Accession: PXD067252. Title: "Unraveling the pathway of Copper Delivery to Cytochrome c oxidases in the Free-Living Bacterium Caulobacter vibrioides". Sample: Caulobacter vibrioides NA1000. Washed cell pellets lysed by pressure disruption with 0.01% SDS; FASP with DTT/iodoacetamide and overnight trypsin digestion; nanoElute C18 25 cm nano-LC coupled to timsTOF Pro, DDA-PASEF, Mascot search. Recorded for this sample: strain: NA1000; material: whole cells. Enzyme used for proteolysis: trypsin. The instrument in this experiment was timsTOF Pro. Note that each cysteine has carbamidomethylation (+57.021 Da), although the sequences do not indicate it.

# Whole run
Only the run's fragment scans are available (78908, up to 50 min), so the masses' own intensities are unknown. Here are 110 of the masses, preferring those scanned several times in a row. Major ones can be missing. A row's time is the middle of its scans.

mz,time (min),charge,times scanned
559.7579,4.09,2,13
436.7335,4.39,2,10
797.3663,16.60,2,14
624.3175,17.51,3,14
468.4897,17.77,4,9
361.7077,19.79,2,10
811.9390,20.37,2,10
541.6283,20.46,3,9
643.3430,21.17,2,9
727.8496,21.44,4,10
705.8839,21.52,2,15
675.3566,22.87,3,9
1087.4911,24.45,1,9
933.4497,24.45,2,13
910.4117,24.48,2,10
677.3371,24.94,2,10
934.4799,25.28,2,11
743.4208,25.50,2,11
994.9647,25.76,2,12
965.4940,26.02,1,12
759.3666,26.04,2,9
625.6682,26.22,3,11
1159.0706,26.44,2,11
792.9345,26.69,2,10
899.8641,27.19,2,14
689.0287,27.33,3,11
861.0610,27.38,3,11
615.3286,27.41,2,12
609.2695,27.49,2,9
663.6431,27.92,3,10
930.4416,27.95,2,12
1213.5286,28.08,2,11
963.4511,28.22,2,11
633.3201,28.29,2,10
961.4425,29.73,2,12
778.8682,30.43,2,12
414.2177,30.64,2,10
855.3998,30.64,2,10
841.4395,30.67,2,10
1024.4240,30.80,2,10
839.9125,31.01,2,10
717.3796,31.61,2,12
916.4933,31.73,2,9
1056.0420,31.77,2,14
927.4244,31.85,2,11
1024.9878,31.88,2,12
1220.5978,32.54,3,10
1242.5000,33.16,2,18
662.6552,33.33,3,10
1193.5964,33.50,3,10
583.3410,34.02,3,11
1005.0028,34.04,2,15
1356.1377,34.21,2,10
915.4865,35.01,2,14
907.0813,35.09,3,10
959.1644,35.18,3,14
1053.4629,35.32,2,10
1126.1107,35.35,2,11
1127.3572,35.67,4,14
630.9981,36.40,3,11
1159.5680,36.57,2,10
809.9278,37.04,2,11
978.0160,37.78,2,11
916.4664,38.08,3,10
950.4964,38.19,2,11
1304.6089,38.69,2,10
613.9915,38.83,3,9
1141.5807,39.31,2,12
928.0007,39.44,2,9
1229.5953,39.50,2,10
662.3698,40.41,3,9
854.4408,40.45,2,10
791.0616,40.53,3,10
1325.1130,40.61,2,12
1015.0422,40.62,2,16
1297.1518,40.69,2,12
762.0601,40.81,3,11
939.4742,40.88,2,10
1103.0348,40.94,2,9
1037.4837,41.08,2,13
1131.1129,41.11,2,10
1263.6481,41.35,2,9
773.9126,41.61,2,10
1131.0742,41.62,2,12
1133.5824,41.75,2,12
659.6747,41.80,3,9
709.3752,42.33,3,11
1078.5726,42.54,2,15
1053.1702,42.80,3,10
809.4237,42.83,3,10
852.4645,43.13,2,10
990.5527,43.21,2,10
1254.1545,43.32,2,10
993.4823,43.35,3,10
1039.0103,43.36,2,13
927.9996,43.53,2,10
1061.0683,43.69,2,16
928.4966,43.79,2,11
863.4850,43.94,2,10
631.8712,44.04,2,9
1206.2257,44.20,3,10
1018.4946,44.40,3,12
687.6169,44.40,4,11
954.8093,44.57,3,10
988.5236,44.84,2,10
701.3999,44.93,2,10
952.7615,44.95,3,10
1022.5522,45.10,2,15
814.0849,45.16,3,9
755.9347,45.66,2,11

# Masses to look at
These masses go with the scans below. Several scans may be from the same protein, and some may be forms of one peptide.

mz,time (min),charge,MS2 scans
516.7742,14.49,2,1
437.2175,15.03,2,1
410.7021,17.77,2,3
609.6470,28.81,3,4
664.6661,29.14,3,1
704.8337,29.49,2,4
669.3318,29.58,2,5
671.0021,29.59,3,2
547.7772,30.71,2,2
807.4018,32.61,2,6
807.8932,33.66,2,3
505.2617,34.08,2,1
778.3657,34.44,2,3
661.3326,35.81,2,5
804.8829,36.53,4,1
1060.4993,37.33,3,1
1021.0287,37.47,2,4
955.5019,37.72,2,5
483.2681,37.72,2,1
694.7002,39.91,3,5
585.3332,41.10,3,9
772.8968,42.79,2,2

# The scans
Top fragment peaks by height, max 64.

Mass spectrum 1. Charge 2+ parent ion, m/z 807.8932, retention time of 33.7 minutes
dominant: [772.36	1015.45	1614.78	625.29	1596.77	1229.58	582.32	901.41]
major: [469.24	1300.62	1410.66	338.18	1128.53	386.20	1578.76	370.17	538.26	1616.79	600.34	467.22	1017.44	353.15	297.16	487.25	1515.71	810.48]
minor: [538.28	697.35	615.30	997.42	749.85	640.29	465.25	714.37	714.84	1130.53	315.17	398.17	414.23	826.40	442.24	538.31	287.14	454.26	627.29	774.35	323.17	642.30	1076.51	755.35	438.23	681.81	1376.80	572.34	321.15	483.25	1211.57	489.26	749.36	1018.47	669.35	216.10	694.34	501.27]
Best hit: VSQATLNQ(+0.98)FSAEYR (very strong)
Source protein: TonB-dependent receptor (CCNA_00210, A0A0H3C4Q2)
Peak annotations: {"y2": 338.18, "y3": 467.22, "y4": 538.26, "y5": 625.29, "y6": 772.36, "y7": 901.41, "y8": 1015.45, "y9": 1128.53, "y10": 1229.58, "y10^2+": 615.30, "y11": 1300.62, "y12^2+": 714.84, "y13": 1515.71, "b3": 315.17, "b4": 386.20, "b5": 487.25, "b6": 600.34, "b7": 714.37, "y10-H2O": 1211.57, "y11-NH3^2+": 642.30, "y12-H2O": 1410.66, "y13-NH3^2+": 749.85, "b3-H2O": 297.16, "b5-H2O": 469.24, "b6-H2O": 582.32, "b7-NH3": 697.35, "b8-NH3": 826.40, "a6": 572.34, "p": 1614.78, "int. SQ": 216.10, "int. SQA": 287.14, "int. QATL": 414.23}

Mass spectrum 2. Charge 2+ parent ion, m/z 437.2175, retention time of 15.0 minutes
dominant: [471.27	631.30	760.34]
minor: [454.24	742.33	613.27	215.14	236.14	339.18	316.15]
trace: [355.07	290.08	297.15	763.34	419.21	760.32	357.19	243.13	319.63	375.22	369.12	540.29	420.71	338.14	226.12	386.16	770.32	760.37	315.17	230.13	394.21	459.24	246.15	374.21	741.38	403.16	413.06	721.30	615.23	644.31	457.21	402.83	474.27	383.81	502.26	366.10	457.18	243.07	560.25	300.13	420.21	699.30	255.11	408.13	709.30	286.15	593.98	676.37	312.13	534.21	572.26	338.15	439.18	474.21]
Best hit: LECPQAR (very strong)
Source protein: GDP-mannose 4,6-dehydratase (gmd, O85352)
Peak annotations: {"y2": 246.15, "y3": 374.21, "y4": 471.27, "y4^2+": 236.14, "y5": 631.30, "y5^2+": 316.15, "y6": 760.34, "b2": 243.13, "b3": 403.16, "y3-NH3": 357.19, "y4-NH3": 454.24, "y6-H2O": 742.33, "a2": 215.14, "int. PQ": 226.12, "int. EC": 290.08, "int. PQA": 297.15, "int. CPQA": 457.18}

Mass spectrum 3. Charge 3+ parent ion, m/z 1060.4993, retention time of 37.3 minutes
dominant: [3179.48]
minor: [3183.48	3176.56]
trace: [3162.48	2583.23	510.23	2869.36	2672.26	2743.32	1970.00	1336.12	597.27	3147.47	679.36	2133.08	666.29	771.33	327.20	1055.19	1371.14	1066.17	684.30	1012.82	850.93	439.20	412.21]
Best hit: FYQASSSEM(+15.99)YGLVQHPIQSETTPFYPR (strong)
Source protein: GDP-mannose 4,6-dehydratase (gmd, O85352)
Peak annotations: {"y5": 679.36, "y14^2+": 850.93, "y17": 1970.00, "y18": 2133.08, "y22": 2583.23, "y24^2+": 1371.14, "y25": 2869.36, "b3": 439.20, "b4": 510.23, "b5": 597.27, "b6": 684.30, "b7": 771.33, "b6-H2O": 666.29, "p": 3179.48}

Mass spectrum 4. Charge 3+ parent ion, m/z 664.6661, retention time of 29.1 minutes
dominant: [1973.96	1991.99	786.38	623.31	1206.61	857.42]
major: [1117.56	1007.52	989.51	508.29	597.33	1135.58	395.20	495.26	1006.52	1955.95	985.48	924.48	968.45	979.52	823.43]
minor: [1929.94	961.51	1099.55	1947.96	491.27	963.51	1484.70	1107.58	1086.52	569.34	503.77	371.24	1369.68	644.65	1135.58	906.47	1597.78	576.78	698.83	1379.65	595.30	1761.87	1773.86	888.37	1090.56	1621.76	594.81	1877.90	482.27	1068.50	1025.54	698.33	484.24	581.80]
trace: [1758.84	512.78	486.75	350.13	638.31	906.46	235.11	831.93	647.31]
Best hit: LTRPEPETT(-18.01)QAYDLGYR (moderate) / LTRPEPET(-18.01)TQAYDLGYR (very weak)
Source protein: TonB-dependent receptor (CCNA_00210, A0A0H3C4Q2)
Peak annotations (first sequence): {"y3": 395.20, "y4": 508.29, "y5": 623.31, "y6": 786.38, "y7": 857.42, "y8": 985.48, "y9": 1068.50, "y12^2+": 698.33, "y14": 1621.76, "b3": 371.24, "b5": 597.33, "b7": 823.43, "b8": 924.48, "b9": 1007.52, "b10": 1135.58, "b11": 1206.61, "b12": 1369.68, "b13": 1484.70, "b14": 1597.78, "y4-NH3": 491.27, "y8-NH3": 968.45, "y8-H2O^2+": 484.24, "y10-NH3^2+": 576.78, "b8-H2O": 906.46, "b9-H2O": 989.51, "b9-H2O^2+": 495.26, "b10-H2O": 1117.56, "b11-H2O^2+": 594.81, "b11-NH3^2+": 595.30, "a5": 569.34, "a9": 979.52, "a10": 1107.58, "p": 1991.99, "int. AY": 235.11, "int. AYD": 350.13, "y12^2+ iso1": 698.83}

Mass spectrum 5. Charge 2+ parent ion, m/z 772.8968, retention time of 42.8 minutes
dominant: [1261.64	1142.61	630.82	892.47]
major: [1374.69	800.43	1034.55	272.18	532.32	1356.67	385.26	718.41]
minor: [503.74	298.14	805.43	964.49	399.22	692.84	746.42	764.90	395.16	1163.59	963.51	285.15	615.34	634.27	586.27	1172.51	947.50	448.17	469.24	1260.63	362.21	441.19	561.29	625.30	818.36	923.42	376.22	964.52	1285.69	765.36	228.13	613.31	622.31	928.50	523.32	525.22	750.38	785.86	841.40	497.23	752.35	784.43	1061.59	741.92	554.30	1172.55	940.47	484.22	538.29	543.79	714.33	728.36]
Best hit: GINPEAASSWFLPR (very strong)
Source protein: Enoyl-CoA hydratase (CCNA_00996, A0A0H3C8D1)
Peak annotations: {"y2": 272.18, "y3": 385.26, "y4": 532.32, "y5": 718.41, "y6": 805.43, "y7": 892.47, "y8": 963.51, "y9": 1034.55, "y10": 1163.59, "y11": 1260.63, "y11^2+": 630.82, "y12": 1374.69, "b3": 285.15, "y11-NH3^2+": 622.31, "y12-H2O": 1356.67}

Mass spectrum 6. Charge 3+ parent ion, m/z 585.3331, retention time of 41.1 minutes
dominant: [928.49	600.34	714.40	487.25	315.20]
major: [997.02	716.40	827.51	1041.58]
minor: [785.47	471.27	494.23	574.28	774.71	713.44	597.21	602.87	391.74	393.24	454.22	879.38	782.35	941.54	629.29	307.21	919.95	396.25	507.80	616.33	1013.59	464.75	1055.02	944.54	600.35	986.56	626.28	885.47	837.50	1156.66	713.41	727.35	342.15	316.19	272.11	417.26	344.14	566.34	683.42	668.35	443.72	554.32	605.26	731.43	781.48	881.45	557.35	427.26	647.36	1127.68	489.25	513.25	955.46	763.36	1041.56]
Best hit: FLRPAEVDLLLGDPAK (very strong)
Source protein: GDP-mannose 4,6-dehydratase (gmd, O85352)
Peak annotations: {"y3": 315.20, "y5": 487.25, "y6": 600.34, "y7": 713.41, "y9": 941.54, "y9^2+": 471.27, "b3": 417.26, "b6": 714.40, "b8": 928.49, "b8^2+": 464.75, "b9": 1041.58}

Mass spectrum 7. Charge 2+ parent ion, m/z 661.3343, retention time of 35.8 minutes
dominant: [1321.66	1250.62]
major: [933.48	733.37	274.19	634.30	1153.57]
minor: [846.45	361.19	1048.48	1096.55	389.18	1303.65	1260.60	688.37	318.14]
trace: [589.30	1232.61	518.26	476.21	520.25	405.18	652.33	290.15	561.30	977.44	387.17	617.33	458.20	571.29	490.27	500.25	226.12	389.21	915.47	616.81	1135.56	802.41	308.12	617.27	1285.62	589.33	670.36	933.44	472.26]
Best hit: APGYSLVNMDVR (very strong)
Source protein: TonB-dependent receptor (CCNA_00210, A0A0H3C4Q2)
Peak annotations: {"y2": 274.19, "y3": 389.21, "y4": 520.25, "y5": 634.30, "y6": 733.37, "y7": 846.45, "y8": 933.48, "y9": 1096.55, "y10": 1153.57, "y11": 1250.62, "b3": 226.12, "b4": 389.18, "b5": 476.21, "b6": 589.30, "b7": 688.37, "b8": 802.41, "b9": 933.44, "b10": 1048.48, "y5-NH3": 617.27, "y8-H2O": 915.47, "y10-H2O": 1135.56, "y11-H2O": 1232.61, "y11-H2O^2+": 616.81, "b5-H2O": 458.20, "b6-H2O": 571.29, "b7-H2O": 670.36, "a4": 361.19, "a6": 561.30, "p-H2O^2+": 652.33, "p": 1321.66, "int. GYS": 308.12, "int. PGY": 318.14, "int. PGYS": 405.18, "int. PGYSL": 518.26, "int. PGYSLV": 617.33}

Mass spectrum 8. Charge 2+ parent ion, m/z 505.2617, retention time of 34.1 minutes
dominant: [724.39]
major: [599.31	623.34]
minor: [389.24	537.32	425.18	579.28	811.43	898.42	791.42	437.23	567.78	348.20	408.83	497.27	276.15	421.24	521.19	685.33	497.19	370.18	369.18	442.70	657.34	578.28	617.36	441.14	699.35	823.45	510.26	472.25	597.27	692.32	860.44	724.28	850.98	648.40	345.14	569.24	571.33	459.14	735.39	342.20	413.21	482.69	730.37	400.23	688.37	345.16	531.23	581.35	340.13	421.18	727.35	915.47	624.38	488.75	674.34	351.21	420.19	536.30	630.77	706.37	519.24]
Best hit: EGVTSFLEK (very strong)
Source protein: Enoyl-CoA hydratase (CCNA_00996, A0A0H3C8D1)
Peak annotations: {"y2": 276.15, "y3": 389.24, "y4": 536.30, "y5": 623.34, "y6": 724.39, "y7": 823.45, "y6-H2O": 706.37, "b4-H2O": 369.18}

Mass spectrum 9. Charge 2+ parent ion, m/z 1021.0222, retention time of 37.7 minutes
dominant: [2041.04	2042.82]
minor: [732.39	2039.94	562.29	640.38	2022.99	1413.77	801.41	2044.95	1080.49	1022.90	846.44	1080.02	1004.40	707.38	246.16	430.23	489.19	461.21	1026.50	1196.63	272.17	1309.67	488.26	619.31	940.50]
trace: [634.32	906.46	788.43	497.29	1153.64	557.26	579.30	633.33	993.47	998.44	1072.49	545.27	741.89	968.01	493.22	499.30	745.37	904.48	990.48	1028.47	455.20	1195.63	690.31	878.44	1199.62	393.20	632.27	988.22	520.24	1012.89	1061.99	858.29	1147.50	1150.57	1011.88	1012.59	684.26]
Best hit: YLGDLAVNPSGTGLGQ(+0.98)PGAPR (weak)
Source protein: TonB-dependent receptor (CCNA_00210, A0A0H3C4Q2), if the peptide is right
Peak annotations: {"y2": 272.17, "y5": 497.29, "y13": 1195.63, "y14": 1309.67, "b5": 562.29, "b6": 633.33, "b7": 732.39, "b8": 846.44, "y17-NH3^2+": 788.43, "p": 2041.04, "y13 iso1": 1196.63}

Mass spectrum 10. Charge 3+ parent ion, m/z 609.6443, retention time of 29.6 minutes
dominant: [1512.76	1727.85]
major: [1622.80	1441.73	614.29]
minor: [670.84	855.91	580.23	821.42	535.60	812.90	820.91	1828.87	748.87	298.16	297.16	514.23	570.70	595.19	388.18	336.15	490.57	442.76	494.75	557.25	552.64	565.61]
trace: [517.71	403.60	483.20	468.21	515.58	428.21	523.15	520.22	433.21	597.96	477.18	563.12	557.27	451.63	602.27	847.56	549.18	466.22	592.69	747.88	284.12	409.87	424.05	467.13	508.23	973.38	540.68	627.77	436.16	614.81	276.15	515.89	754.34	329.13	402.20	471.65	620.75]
Against scan 1, the neutral mass is about 212.14 Da heavier. Shifted by that mass, divided by the ion's charge: scan 1's y10 to 1441.73 (y12 here), y11 to 1512.76 (y13 here), y12^2+ to 820.91 (y14^2+ here), y13 to 1727.85 (y15 here).
Best hit: VSQATLNQFSAEYRGR (very strong)
Source protein: TonB-dependent receptor (CCNA_00210, A0A0H3C4Q2)
Peak annotations: {"y4^2+": 276.15, "y9^2+": 557.27, "y10^2+": 614.29, "y11^2+": 670.84, "y12": 1441.73, "y13": 1512.76, "y14^2+": 820.91, "y15": 1727.85, "y13-H2O^2+": 747.88, "y14-H2O": 1622.80, "y15-NH3^2+": 855.91, "b3-H2O": 297.16, "int. SQAT": 388.18, "y14^2+ iso1": 821.42}

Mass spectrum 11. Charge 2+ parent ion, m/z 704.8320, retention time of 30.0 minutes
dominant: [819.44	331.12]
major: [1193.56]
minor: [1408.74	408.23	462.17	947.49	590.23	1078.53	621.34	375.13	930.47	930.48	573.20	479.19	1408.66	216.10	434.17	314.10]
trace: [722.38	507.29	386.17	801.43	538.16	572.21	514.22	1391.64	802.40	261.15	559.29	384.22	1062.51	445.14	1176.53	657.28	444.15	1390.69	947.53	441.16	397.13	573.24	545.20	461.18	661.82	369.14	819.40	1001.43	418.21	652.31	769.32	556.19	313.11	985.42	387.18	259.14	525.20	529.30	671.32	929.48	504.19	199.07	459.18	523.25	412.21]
Best hit: SQDMQPTNVFGGK (very strong)
Source protein: TonB-dependent receptor (CCNA_00210, A0A0H3C4Q2)
Peak annotations: {"y3": 261.15, "y4": 408.23, "y5": 507.29, "y6": 621.34, "y7": 722.38, "y8": 819.44, "y9": 947.49, "y10": 1078.53, "y11": 1193.56, "b2": 216.10, "b3": 331.12, "b4": 462.17, "b5": 590.23, "b9": 1001.43, "y8-H2O": 801.43, "y8-NH3": 802.40, "y9-H2O": 929.48, "y9-NH3": 930.47, "y11-NH3": 1176.53, "y12-H2O^2+": 652.31, "b2-NH3": 199.07, "b3-H2O": 313.11, "b3-NH3": 314.10, "b4-H2O": 444.15, "b4-NH3": 445.14, "b5-H2O": 572.21, "b5-NH3": 573.20, "int. QDM": 375.13, "int. NVFG": 418.21, "int. PTNVF": 559.29}

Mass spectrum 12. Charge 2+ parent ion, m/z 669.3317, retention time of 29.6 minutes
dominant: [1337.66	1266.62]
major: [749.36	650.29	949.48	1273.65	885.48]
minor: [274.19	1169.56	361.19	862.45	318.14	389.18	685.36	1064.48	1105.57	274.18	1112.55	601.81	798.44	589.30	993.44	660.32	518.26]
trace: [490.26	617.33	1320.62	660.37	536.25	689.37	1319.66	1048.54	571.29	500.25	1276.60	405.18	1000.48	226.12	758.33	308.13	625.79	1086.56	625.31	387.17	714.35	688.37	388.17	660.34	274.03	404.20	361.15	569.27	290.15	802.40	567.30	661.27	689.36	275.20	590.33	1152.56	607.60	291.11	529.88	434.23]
Relative to scan 7, this peptide measures about 15.99 Da heavier. Shared peaks include scan 7's b3, b4, b6, b7, b8 and y2. Moved by the same mass: that scan's b10 to 1064.48, y4 to 536.25, y5 to 650.29, y6 to 749.36, y7 to 862.45.
Best hit: APGYSLVNM(+15.99)DVR (very strong)
Source protein: TonB-dependent receptor (CCNA_00210, A0A0H3C4Q2)
Peak annotations: {"y2": 274.19, "y4": 536.25, "y5": 650.29, "y6": 749.36, "y7": 862.45, "y8": 949.48, "y9": 1112.55, "y10": 1169.56, "y11": 1266.62, "b3": 226.12, "b4": 389.18, "b6": 589.30, "b7": 688.37, "b8": 802.40, "b10": 1064.48, "y6-CH4SO": 685.36, "y7-CH4SO": 798.44, "y8-CH4SO": 885.48, "y9-CH4SO": 1048.54, "y10-CH4SO": 1105.57, "y11-NH3^2+": 625.31, "b6-H2O": 571.29, "b10-CH4SO": 1000.48, "a4": 361.19, "a7": 660.37, "p-H2O^2+": 660.32, "p": 1337.66, "int. GYS": 308.13, "int. PGYS": 405.18, "int. PGYSL": 518.26, "int. PGYSLV": 617.33}

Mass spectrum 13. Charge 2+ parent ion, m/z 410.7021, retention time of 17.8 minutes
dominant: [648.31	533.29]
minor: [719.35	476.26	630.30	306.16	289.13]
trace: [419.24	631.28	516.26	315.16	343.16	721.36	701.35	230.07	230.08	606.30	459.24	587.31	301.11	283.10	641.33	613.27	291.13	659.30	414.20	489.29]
Best hit: TADGGIMR (very strong)
Source protein: TonB-dependent receptor (CCNA_00210, A0A0H3C4Q2)
Peak annotations: {"y2": 306.16, "y3": 419.24, "y4": 476.26, "y5": 533.29, "y6": 648.31, "y7": 719.35, "y2-NH3": 289.13, "y4-NH3": 459.24, "y5-NH3": 516.26, "y6-H2O": 630.30, "y6-NH3": 631.28, "y7-H2O": 701.35, "int. DGG": 230.07, "int. ADGG": 301.11, "int. DGGI": 343.16}

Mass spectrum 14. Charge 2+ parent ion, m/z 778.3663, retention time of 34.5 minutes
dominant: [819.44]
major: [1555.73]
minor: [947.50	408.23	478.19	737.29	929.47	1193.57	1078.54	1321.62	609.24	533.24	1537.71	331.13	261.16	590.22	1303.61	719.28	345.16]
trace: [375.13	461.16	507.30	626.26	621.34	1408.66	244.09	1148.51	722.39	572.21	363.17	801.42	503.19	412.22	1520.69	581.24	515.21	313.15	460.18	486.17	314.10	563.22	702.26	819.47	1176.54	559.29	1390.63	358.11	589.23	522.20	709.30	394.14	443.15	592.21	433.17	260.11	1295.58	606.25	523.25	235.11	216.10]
Compared with scan 11, the neutral mass is about 147.07 Da heavier. Recurring here: that scan's y4, y5, y6, y7, y8, y9, y10 and y11. Moved by the same mass: that scan's b2 to 363.17 (b3 here), b3 to 478.19 (b4 here), b4 to 609.24 (b5 here), b5 to 737.29 (b6 here), b9 to 1148.51 (b10 here).
Best hit: FSQDMQPTNVFGGK (very strong)
Source protein: TonB-dependent receptor (CCNA_00210, A0A0H3C4Q2)
Peak annotations: {"y3": 261.16, "y4": 408.23, "y5": 507.30, "y6": 621.34, "y7": 722.39, "y8": 819.44, "y9": 947.50, "y10": 1078.54, "y11": 1193.57, "y12": 1321.62, "y13": 1408.66, "b2": 235.11, "b3": 363.17, "b4": 478.19, "b5": 609.24, "b6": 737.29, "b10": 1148.51, "b11": 1295.58, "y11-NH3": 1176.54, "y12-H2O": 1303.61, "y13-H2O": 1390.63, "b3-H2O": 345.16, "b4-H2O": 460.18, "b4-NH3": 461.16, "b5-NH3": 592.21, "a5": 581.24, "a6": 709.30, "p": 1555.73, "int. QD": 244.09, "int. MQ": 260.11, "int. PTN": 313.15, "int. SQD": 331.13, "int. QDM": 375.13, "int. PTNV": 412.22, "int. QDMQ": 503.19, "int. PTNVF": 559.29}

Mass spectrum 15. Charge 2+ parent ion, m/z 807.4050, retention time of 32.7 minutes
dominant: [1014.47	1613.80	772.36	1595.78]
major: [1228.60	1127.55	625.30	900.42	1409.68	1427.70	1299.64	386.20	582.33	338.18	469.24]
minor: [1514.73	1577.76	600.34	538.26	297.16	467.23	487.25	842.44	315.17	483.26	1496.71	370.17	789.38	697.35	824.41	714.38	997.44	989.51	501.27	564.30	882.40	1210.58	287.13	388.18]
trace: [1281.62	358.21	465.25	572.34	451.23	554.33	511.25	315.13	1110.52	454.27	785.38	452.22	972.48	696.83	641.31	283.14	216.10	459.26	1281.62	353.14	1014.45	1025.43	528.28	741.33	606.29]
Against scan 1, the neutral mass is about 0.98 Da lighter. Recurring here: that scan's b5, b6, b7, y2, y3, y4, y5 and y6. Shifted by that mass: scan 1's y7 to 900.42, y8 to 1014.47, y9 to 1127.55, y10 to 1228.60, y11 to 1299.64.
Best hit: VSQATLNQFSAEYR (very strong)
Source protein: TonB-dependent receptor (CCNA_00210, A0A0H3C4Q2)
Peak annotations: {"y2": 338.18, "y3": 467.23, "y4": 538.26, "y5": 625.30, "y6": 772.36, "y7": 900.42, "y8": 1014.47, "y9": 1127.55, "y10": 1228.60, "y11": 1299.64, "y12": 1427.70, "y13": 1514.73, "b3": 315.17, "b4": 386.20, "b5": 487.25, "b6": 600.34, "b7": 714.38, "b8": 842.44, "b9": 989.51, "y8-NH3": 997.44, "y9-NH3": 1110.52, "y10-H2O": 1210.58, "y10-NH3^2+": 606.29, "y11-H2O": 1281.62, "y11-H2O^2+": 641.31, "y12-H2O": 1409.68, "y13-H2O": 1496.71, "b3-H2O": 297.16, "b5-H2O": 469.24, "b6-H2O": 582.33, "b7-NH3": 697.35, "b9-NH3": 972.48, "a4": 358.21, "a5": 459.26, "a6": 572.34, "p": 1613.80, "int. SQ": 216.10, "int. SQA": 287.13, "int. SQAT": 388.18}

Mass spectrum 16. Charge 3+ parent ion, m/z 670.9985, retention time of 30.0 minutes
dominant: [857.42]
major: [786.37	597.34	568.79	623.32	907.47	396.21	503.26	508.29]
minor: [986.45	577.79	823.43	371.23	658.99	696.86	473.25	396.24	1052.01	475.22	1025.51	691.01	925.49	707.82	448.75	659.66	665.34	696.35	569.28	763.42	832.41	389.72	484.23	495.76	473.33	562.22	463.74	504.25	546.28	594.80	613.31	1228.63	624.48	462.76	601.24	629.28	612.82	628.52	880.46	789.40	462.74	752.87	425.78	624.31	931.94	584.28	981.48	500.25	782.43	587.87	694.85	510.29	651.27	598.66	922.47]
Best hit: LTRPEPETTQ(+0.98)AYDLGYR (very strong)
Source protein: TonB-dependent receptor (CCNA_00210, A0A0H3C4Q2)
Peak annotations: {"y4": 508.29, "y5": 623.32, "y6": 786.37, "y7": 857.42, "y8": 986.45, "y12^2+": 707.82, "b5": 597.34, "b7": 823.43, "b8^2+": 462.74, "b9": 1025.51, "b10^2+": 577.79, "b11^2+": 613.31, "b12^2+": 694.85, "b9-H2O^2+": 504.25, "b10-H2O^2+": 568.79, "b10-NH3^2+": 569.28, "int. PETTQ(+0.98)A": 629.28}

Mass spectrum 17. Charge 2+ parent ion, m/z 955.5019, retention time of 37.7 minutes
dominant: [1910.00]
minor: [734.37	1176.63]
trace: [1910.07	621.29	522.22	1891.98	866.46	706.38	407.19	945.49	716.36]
Best hit: KYDDVLPNVGVSYELAK (strong)
Source protein: TonB-dependent receptor (CCNA_00210, A0A0H3C4Q2)
Peak annotations: {"y8": 866.46, "y11": 1176.63, "b3": 407.19, "b4": 522.22, "b5": 621.29, "b6": 734.37, "b6-H2O": 716.36, "a6": 706.38, "p": 1910.00}

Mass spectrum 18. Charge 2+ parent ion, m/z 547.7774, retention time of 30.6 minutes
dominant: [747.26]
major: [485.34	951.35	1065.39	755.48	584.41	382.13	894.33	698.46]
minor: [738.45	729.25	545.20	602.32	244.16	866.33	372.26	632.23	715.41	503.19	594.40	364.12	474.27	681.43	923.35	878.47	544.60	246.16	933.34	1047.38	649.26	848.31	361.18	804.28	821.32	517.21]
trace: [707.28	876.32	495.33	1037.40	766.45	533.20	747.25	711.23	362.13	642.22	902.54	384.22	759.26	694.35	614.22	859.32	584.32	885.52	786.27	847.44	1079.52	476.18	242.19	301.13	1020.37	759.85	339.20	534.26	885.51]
Best hit: DTYLQIN(+0.98)AR (strong)
Source protein: TonB-dependent receptor (CCNA_00210, A0A0H3C4Q2)
Peak annotations: {"y2": 246.16, "y3": 361.18, "y4": 474.27, "y5": 602.32, "y6": 715.41, "y7": 878.47, "b3-H2O": 362.13}

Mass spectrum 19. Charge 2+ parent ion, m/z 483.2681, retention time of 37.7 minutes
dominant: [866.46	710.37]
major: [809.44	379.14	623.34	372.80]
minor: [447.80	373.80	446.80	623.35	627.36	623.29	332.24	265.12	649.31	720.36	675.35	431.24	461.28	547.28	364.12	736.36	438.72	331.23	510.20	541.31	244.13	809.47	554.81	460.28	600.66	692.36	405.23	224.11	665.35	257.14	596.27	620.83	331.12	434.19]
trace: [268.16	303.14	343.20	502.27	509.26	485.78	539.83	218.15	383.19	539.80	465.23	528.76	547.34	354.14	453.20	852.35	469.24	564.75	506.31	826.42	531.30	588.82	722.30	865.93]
Best hit: VGVSYELAK (very strong)
Source protein: TonB-dependent receptor (CCNA_00210, A0A0H3C4Q2)
Peak annotations: {"y2": 218.15, "y3": 331.23, "y4": 460.28, "y5": 623.34, "y6": 710.37, "y7": 809.44, "y7^2+": 405.23, "y8": 866.46, "b4": 343.20, "y6-H2O": 692.36}

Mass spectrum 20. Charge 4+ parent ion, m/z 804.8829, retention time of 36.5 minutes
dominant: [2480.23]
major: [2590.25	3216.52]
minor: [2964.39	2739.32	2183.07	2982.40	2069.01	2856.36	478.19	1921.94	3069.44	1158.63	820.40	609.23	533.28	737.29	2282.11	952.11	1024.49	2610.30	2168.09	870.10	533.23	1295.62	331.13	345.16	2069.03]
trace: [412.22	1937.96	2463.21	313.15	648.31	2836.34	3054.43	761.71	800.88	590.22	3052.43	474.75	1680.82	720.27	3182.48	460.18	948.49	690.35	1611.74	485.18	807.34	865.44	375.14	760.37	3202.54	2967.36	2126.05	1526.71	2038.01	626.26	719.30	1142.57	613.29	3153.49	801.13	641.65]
Against scan 14, the neutral mass is about 1660.78 Da heavier. The peaks in common include that scan's b4, b5 and b6. Shifted by that mass: scan 14's y3 to 1921.94 (y19 here), y4 to 2069.01 (y20 here), y5 to 2168.09 (y21 here), y6 to 2282.11 (y22 here), y8 to 2480.23 (y24 here).
Best hit: FSQDMQPTNVFGGKDGYGEPIKTADGGIMR (very strong)
Source protein: TonB-dependent receptor (CCNA_00210, A0A0H3C4Q2)
Peak annotations: {"y5": 533.28, "y6": 648.31, "y8": 820.40, "y9": 948.49, "y9^2+": 474.75, "y11": 1158.63, "y19": 1921.94, "y20": 2069.01, "y20^3+": 690.35, "y21": 2168.09, "y22": 2282.11, "y24": 2480.23, "y25^3+": 870.10, "y26": 2739.32, "y27^3+": 952.11, "y28": 2982.40, "y29": 3069.44, "b4": 478.19, "b5": 609.23, "b6": 737.29, "y24-NH3": 2463.21, "y25-H2O": 2590.25, "y25-H2O^2+": 1295.62, "y27-H2O": 2836.34, "y28-H2O": 2964.39, "y29-NH3": 3052.43, "y29-NH3^2+": 1526.71, "b3-H2O": 345.16, "b4-H2O": 460.18, "b6-NH3": 720.27, "p": 3216.52, "int. PTN": 313.15, "int. SQD": 331.13, "int. QDM": 375.14, "int. PTNV": 412.22}

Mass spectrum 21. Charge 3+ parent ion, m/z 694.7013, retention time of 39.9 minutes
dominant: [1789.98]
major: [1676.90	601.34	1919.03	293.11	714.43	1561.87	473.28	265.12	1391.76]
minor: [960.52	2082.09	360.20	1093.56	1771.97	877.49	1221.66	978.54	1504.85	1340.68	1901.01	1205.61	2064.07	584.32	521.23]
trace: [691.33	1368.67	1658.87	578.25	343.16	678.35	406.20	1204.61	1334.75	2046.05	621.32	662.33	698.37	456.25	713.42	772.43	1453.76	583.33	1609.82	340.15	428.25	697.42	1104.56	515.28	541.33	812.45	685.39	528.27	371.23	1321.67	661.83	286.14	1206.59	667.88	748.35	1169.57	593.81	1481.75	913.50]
Best hit: YELDGLGLKDTYLQINAR (very strong)
Source protein: TonB-dependent receptor (CCNA_00210, A0A0H3C4Q2)
Peak annotations: {"y3": 360.20, "y4": 473.28, "y5": 601.34, "y6": 714.43, "y7": 877.49, "y8": 978.54, "y9": 1093.56, "y10": 1221.66, "y11": 1334.75, "y11^2+": 667.88, "y12": 1391.76, "y13": 1504.85, "y14": 1561.87, "y15": 1676.90, "y16": 1789.98, "y17": 1919.03, "b2": 293.11, "b3": 406.20, "b4": 521.23, "b5": 578.25, "b6": 691.33, "b7": 748.35, "b10": 1104.56, "b11": 1205.61, "b12": 1368.67, "b13": 1481.75, "b14": 1609.82, "y5-NH3": 584.32, "y8-H2O": 960.52, "y14-H2O^2+": 772.43, "y15-H2O": 1658.87, "y16-H2O": 1771.97, "y17-H2O": 1901.01, "a2": 265.12, "a12": 1340.68, "a13": 1453.76, "p": 2082.09, "int. LDG": 286.14, "int. DGLG": 343.16}

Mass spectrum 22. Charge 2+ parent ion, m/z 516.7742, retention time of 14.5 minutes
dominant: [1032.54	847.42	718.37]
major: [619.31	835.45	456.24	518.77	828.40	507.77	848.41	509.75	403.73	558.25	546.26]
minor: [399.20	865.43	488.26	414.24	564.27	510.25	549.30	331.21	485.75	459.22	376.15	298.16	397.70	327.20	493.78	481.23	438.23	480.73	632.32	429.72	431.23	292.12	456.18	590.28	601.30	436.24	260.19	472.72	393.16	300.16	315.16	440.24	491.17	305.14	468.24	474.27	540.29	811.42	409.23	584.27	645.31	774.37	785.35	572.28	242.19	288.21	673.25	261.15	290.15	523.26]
Best hit: GKEVYET(-18.01)PK (moderate) / GKEVYE(-18.01)TPK (very weak)
Source protein: TonB-dependent receptor (CCNA_00210, A0A0H3C4Q2)
Peak annotations (first sequence): {"y3": 327.20, "y4": 456.24, "y5": 619.31, "y6": 718.37, "y7": 847.42, "y8^2+": 488.26, "b3": 315.16, "b4": 414.24, "y4-H2O": 438.23, "y5-H2O": 601.30, "p-H2O^2+": 507.77, "p": 1032.54, "int. YET(-18.01)": 376.15}

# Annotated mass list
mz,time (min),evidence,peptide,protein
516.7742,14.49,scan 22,GKEVYET(-18.01)PK (site uncertain),TonB-dependent receptor (A0A0H3C4Q2)
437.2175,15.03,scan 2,LECPQAR,gmd
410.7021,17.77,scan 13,TADGGIMR,TonB-dependent receptor (A0A0H3C4Q2)
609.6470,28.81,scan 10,VSQATLNQFSAEYRGR,TonB-dependent receptor (A0A0H3C4Q2)
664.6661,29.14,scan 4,LTRPEPETT(-18.01)QAYDLGYR (site uncertain),TonB-dependent receptor (A0A0H3C4Q2)
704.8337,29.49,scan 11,SQDMQPTNVFGGK,TonB-dependent receptor (A0A0H3C4Q2)
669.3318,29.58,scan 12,APGYSLVNM(+15.99)DVR,TonB-dependent receptor (A0A0H3C4Q2)
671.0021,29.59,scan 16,LTRPEPETTQ(+0.98)AYDLGYR,TonB-dependent receptor (A0A0H3C4Q2)
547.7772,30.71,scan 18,DTYLQIN(+0.98)AR,TonB-dependent receptor (A0A0H3C4Q2)
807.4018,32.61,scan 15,VSQATLNQFSAEYR,TonB-dependent receptor (A0A0H3C4Q2)
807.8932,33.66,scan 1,VSQATLNQ(+0.98)FSAEYR,TonB-dependent receptor (A0A0H3C4Q2)
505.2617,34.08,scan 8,EGVTSFLEK,Enoyl-CoA hydratase (A0A0H3C8D1)
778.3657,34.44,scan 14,FSQDMQPTNVFGGK,TonB-dependent receptor (A0A0H3C4Q2)
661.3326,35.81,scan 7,APGYSLVNMDVR,TonB-dependent receptor (A0A0H3C4Q2)
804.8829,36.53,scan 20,FSQDMQPTNVFGGKDGYGEPIKTADGGIMR,TonB-dependent receptor (A0A0H3C4Q2)
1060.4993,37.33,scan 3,FYQASSSEM(+15.99)YGLVQHPIQSETTPFYPR,gmd
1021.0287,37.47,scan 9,YLGDLAVNPSGTGLGQ(+0.98)PGAPR (uncertain),"TonB-dependent receptor (A0A0H3C4Q2), if the peptide is right"
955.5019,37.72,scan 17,KYDDVLPNVGVSYELAK,TonB-dependent receptor (A0A0H3C4Q2)
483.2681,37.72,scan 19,VGVSYELAK,TonB-dependent receptor (A0A0H3C4Q2)
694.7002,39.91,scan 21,YELDGLGLKDTYLQINAR,TonB-dependent receptor (A0A0H3C4Q2)
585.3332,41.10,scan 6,FLRPAEVDLLLGDPAK,gmd
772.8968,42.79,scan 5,GINPEAASSWFLPR,Enoyl-CoA hydratase (A0A0H3C8D1)

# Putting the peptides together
- Scans 1, 4, 7, 10, 11, 12, 13, 14, 15, 16, 17, 18, 19, 20, 21 and 22: 13 peptides of TonB-dependent receptor (CCNA_00210, A0A0H3C4Q2). These scans cover residues 425-454, 459-474, 548-564, 589-605, 692-700 and 737-766 of its 803 residues. Scan 9 may belong here too.
- Scans 2, 3 and 6: 3 peptides of GDP-mannose 4,6-dehydratase (gmd, O85352). These scans cover residues 116-149 and 279-294 of its 325 residues.
- Scans 5 and 8: 2 peptides of Enoyl-CoA hydratase (CCNA_00996, A0A0H3C8D1). These scans cover residues 152-165 and 260-268 of its 294 residues.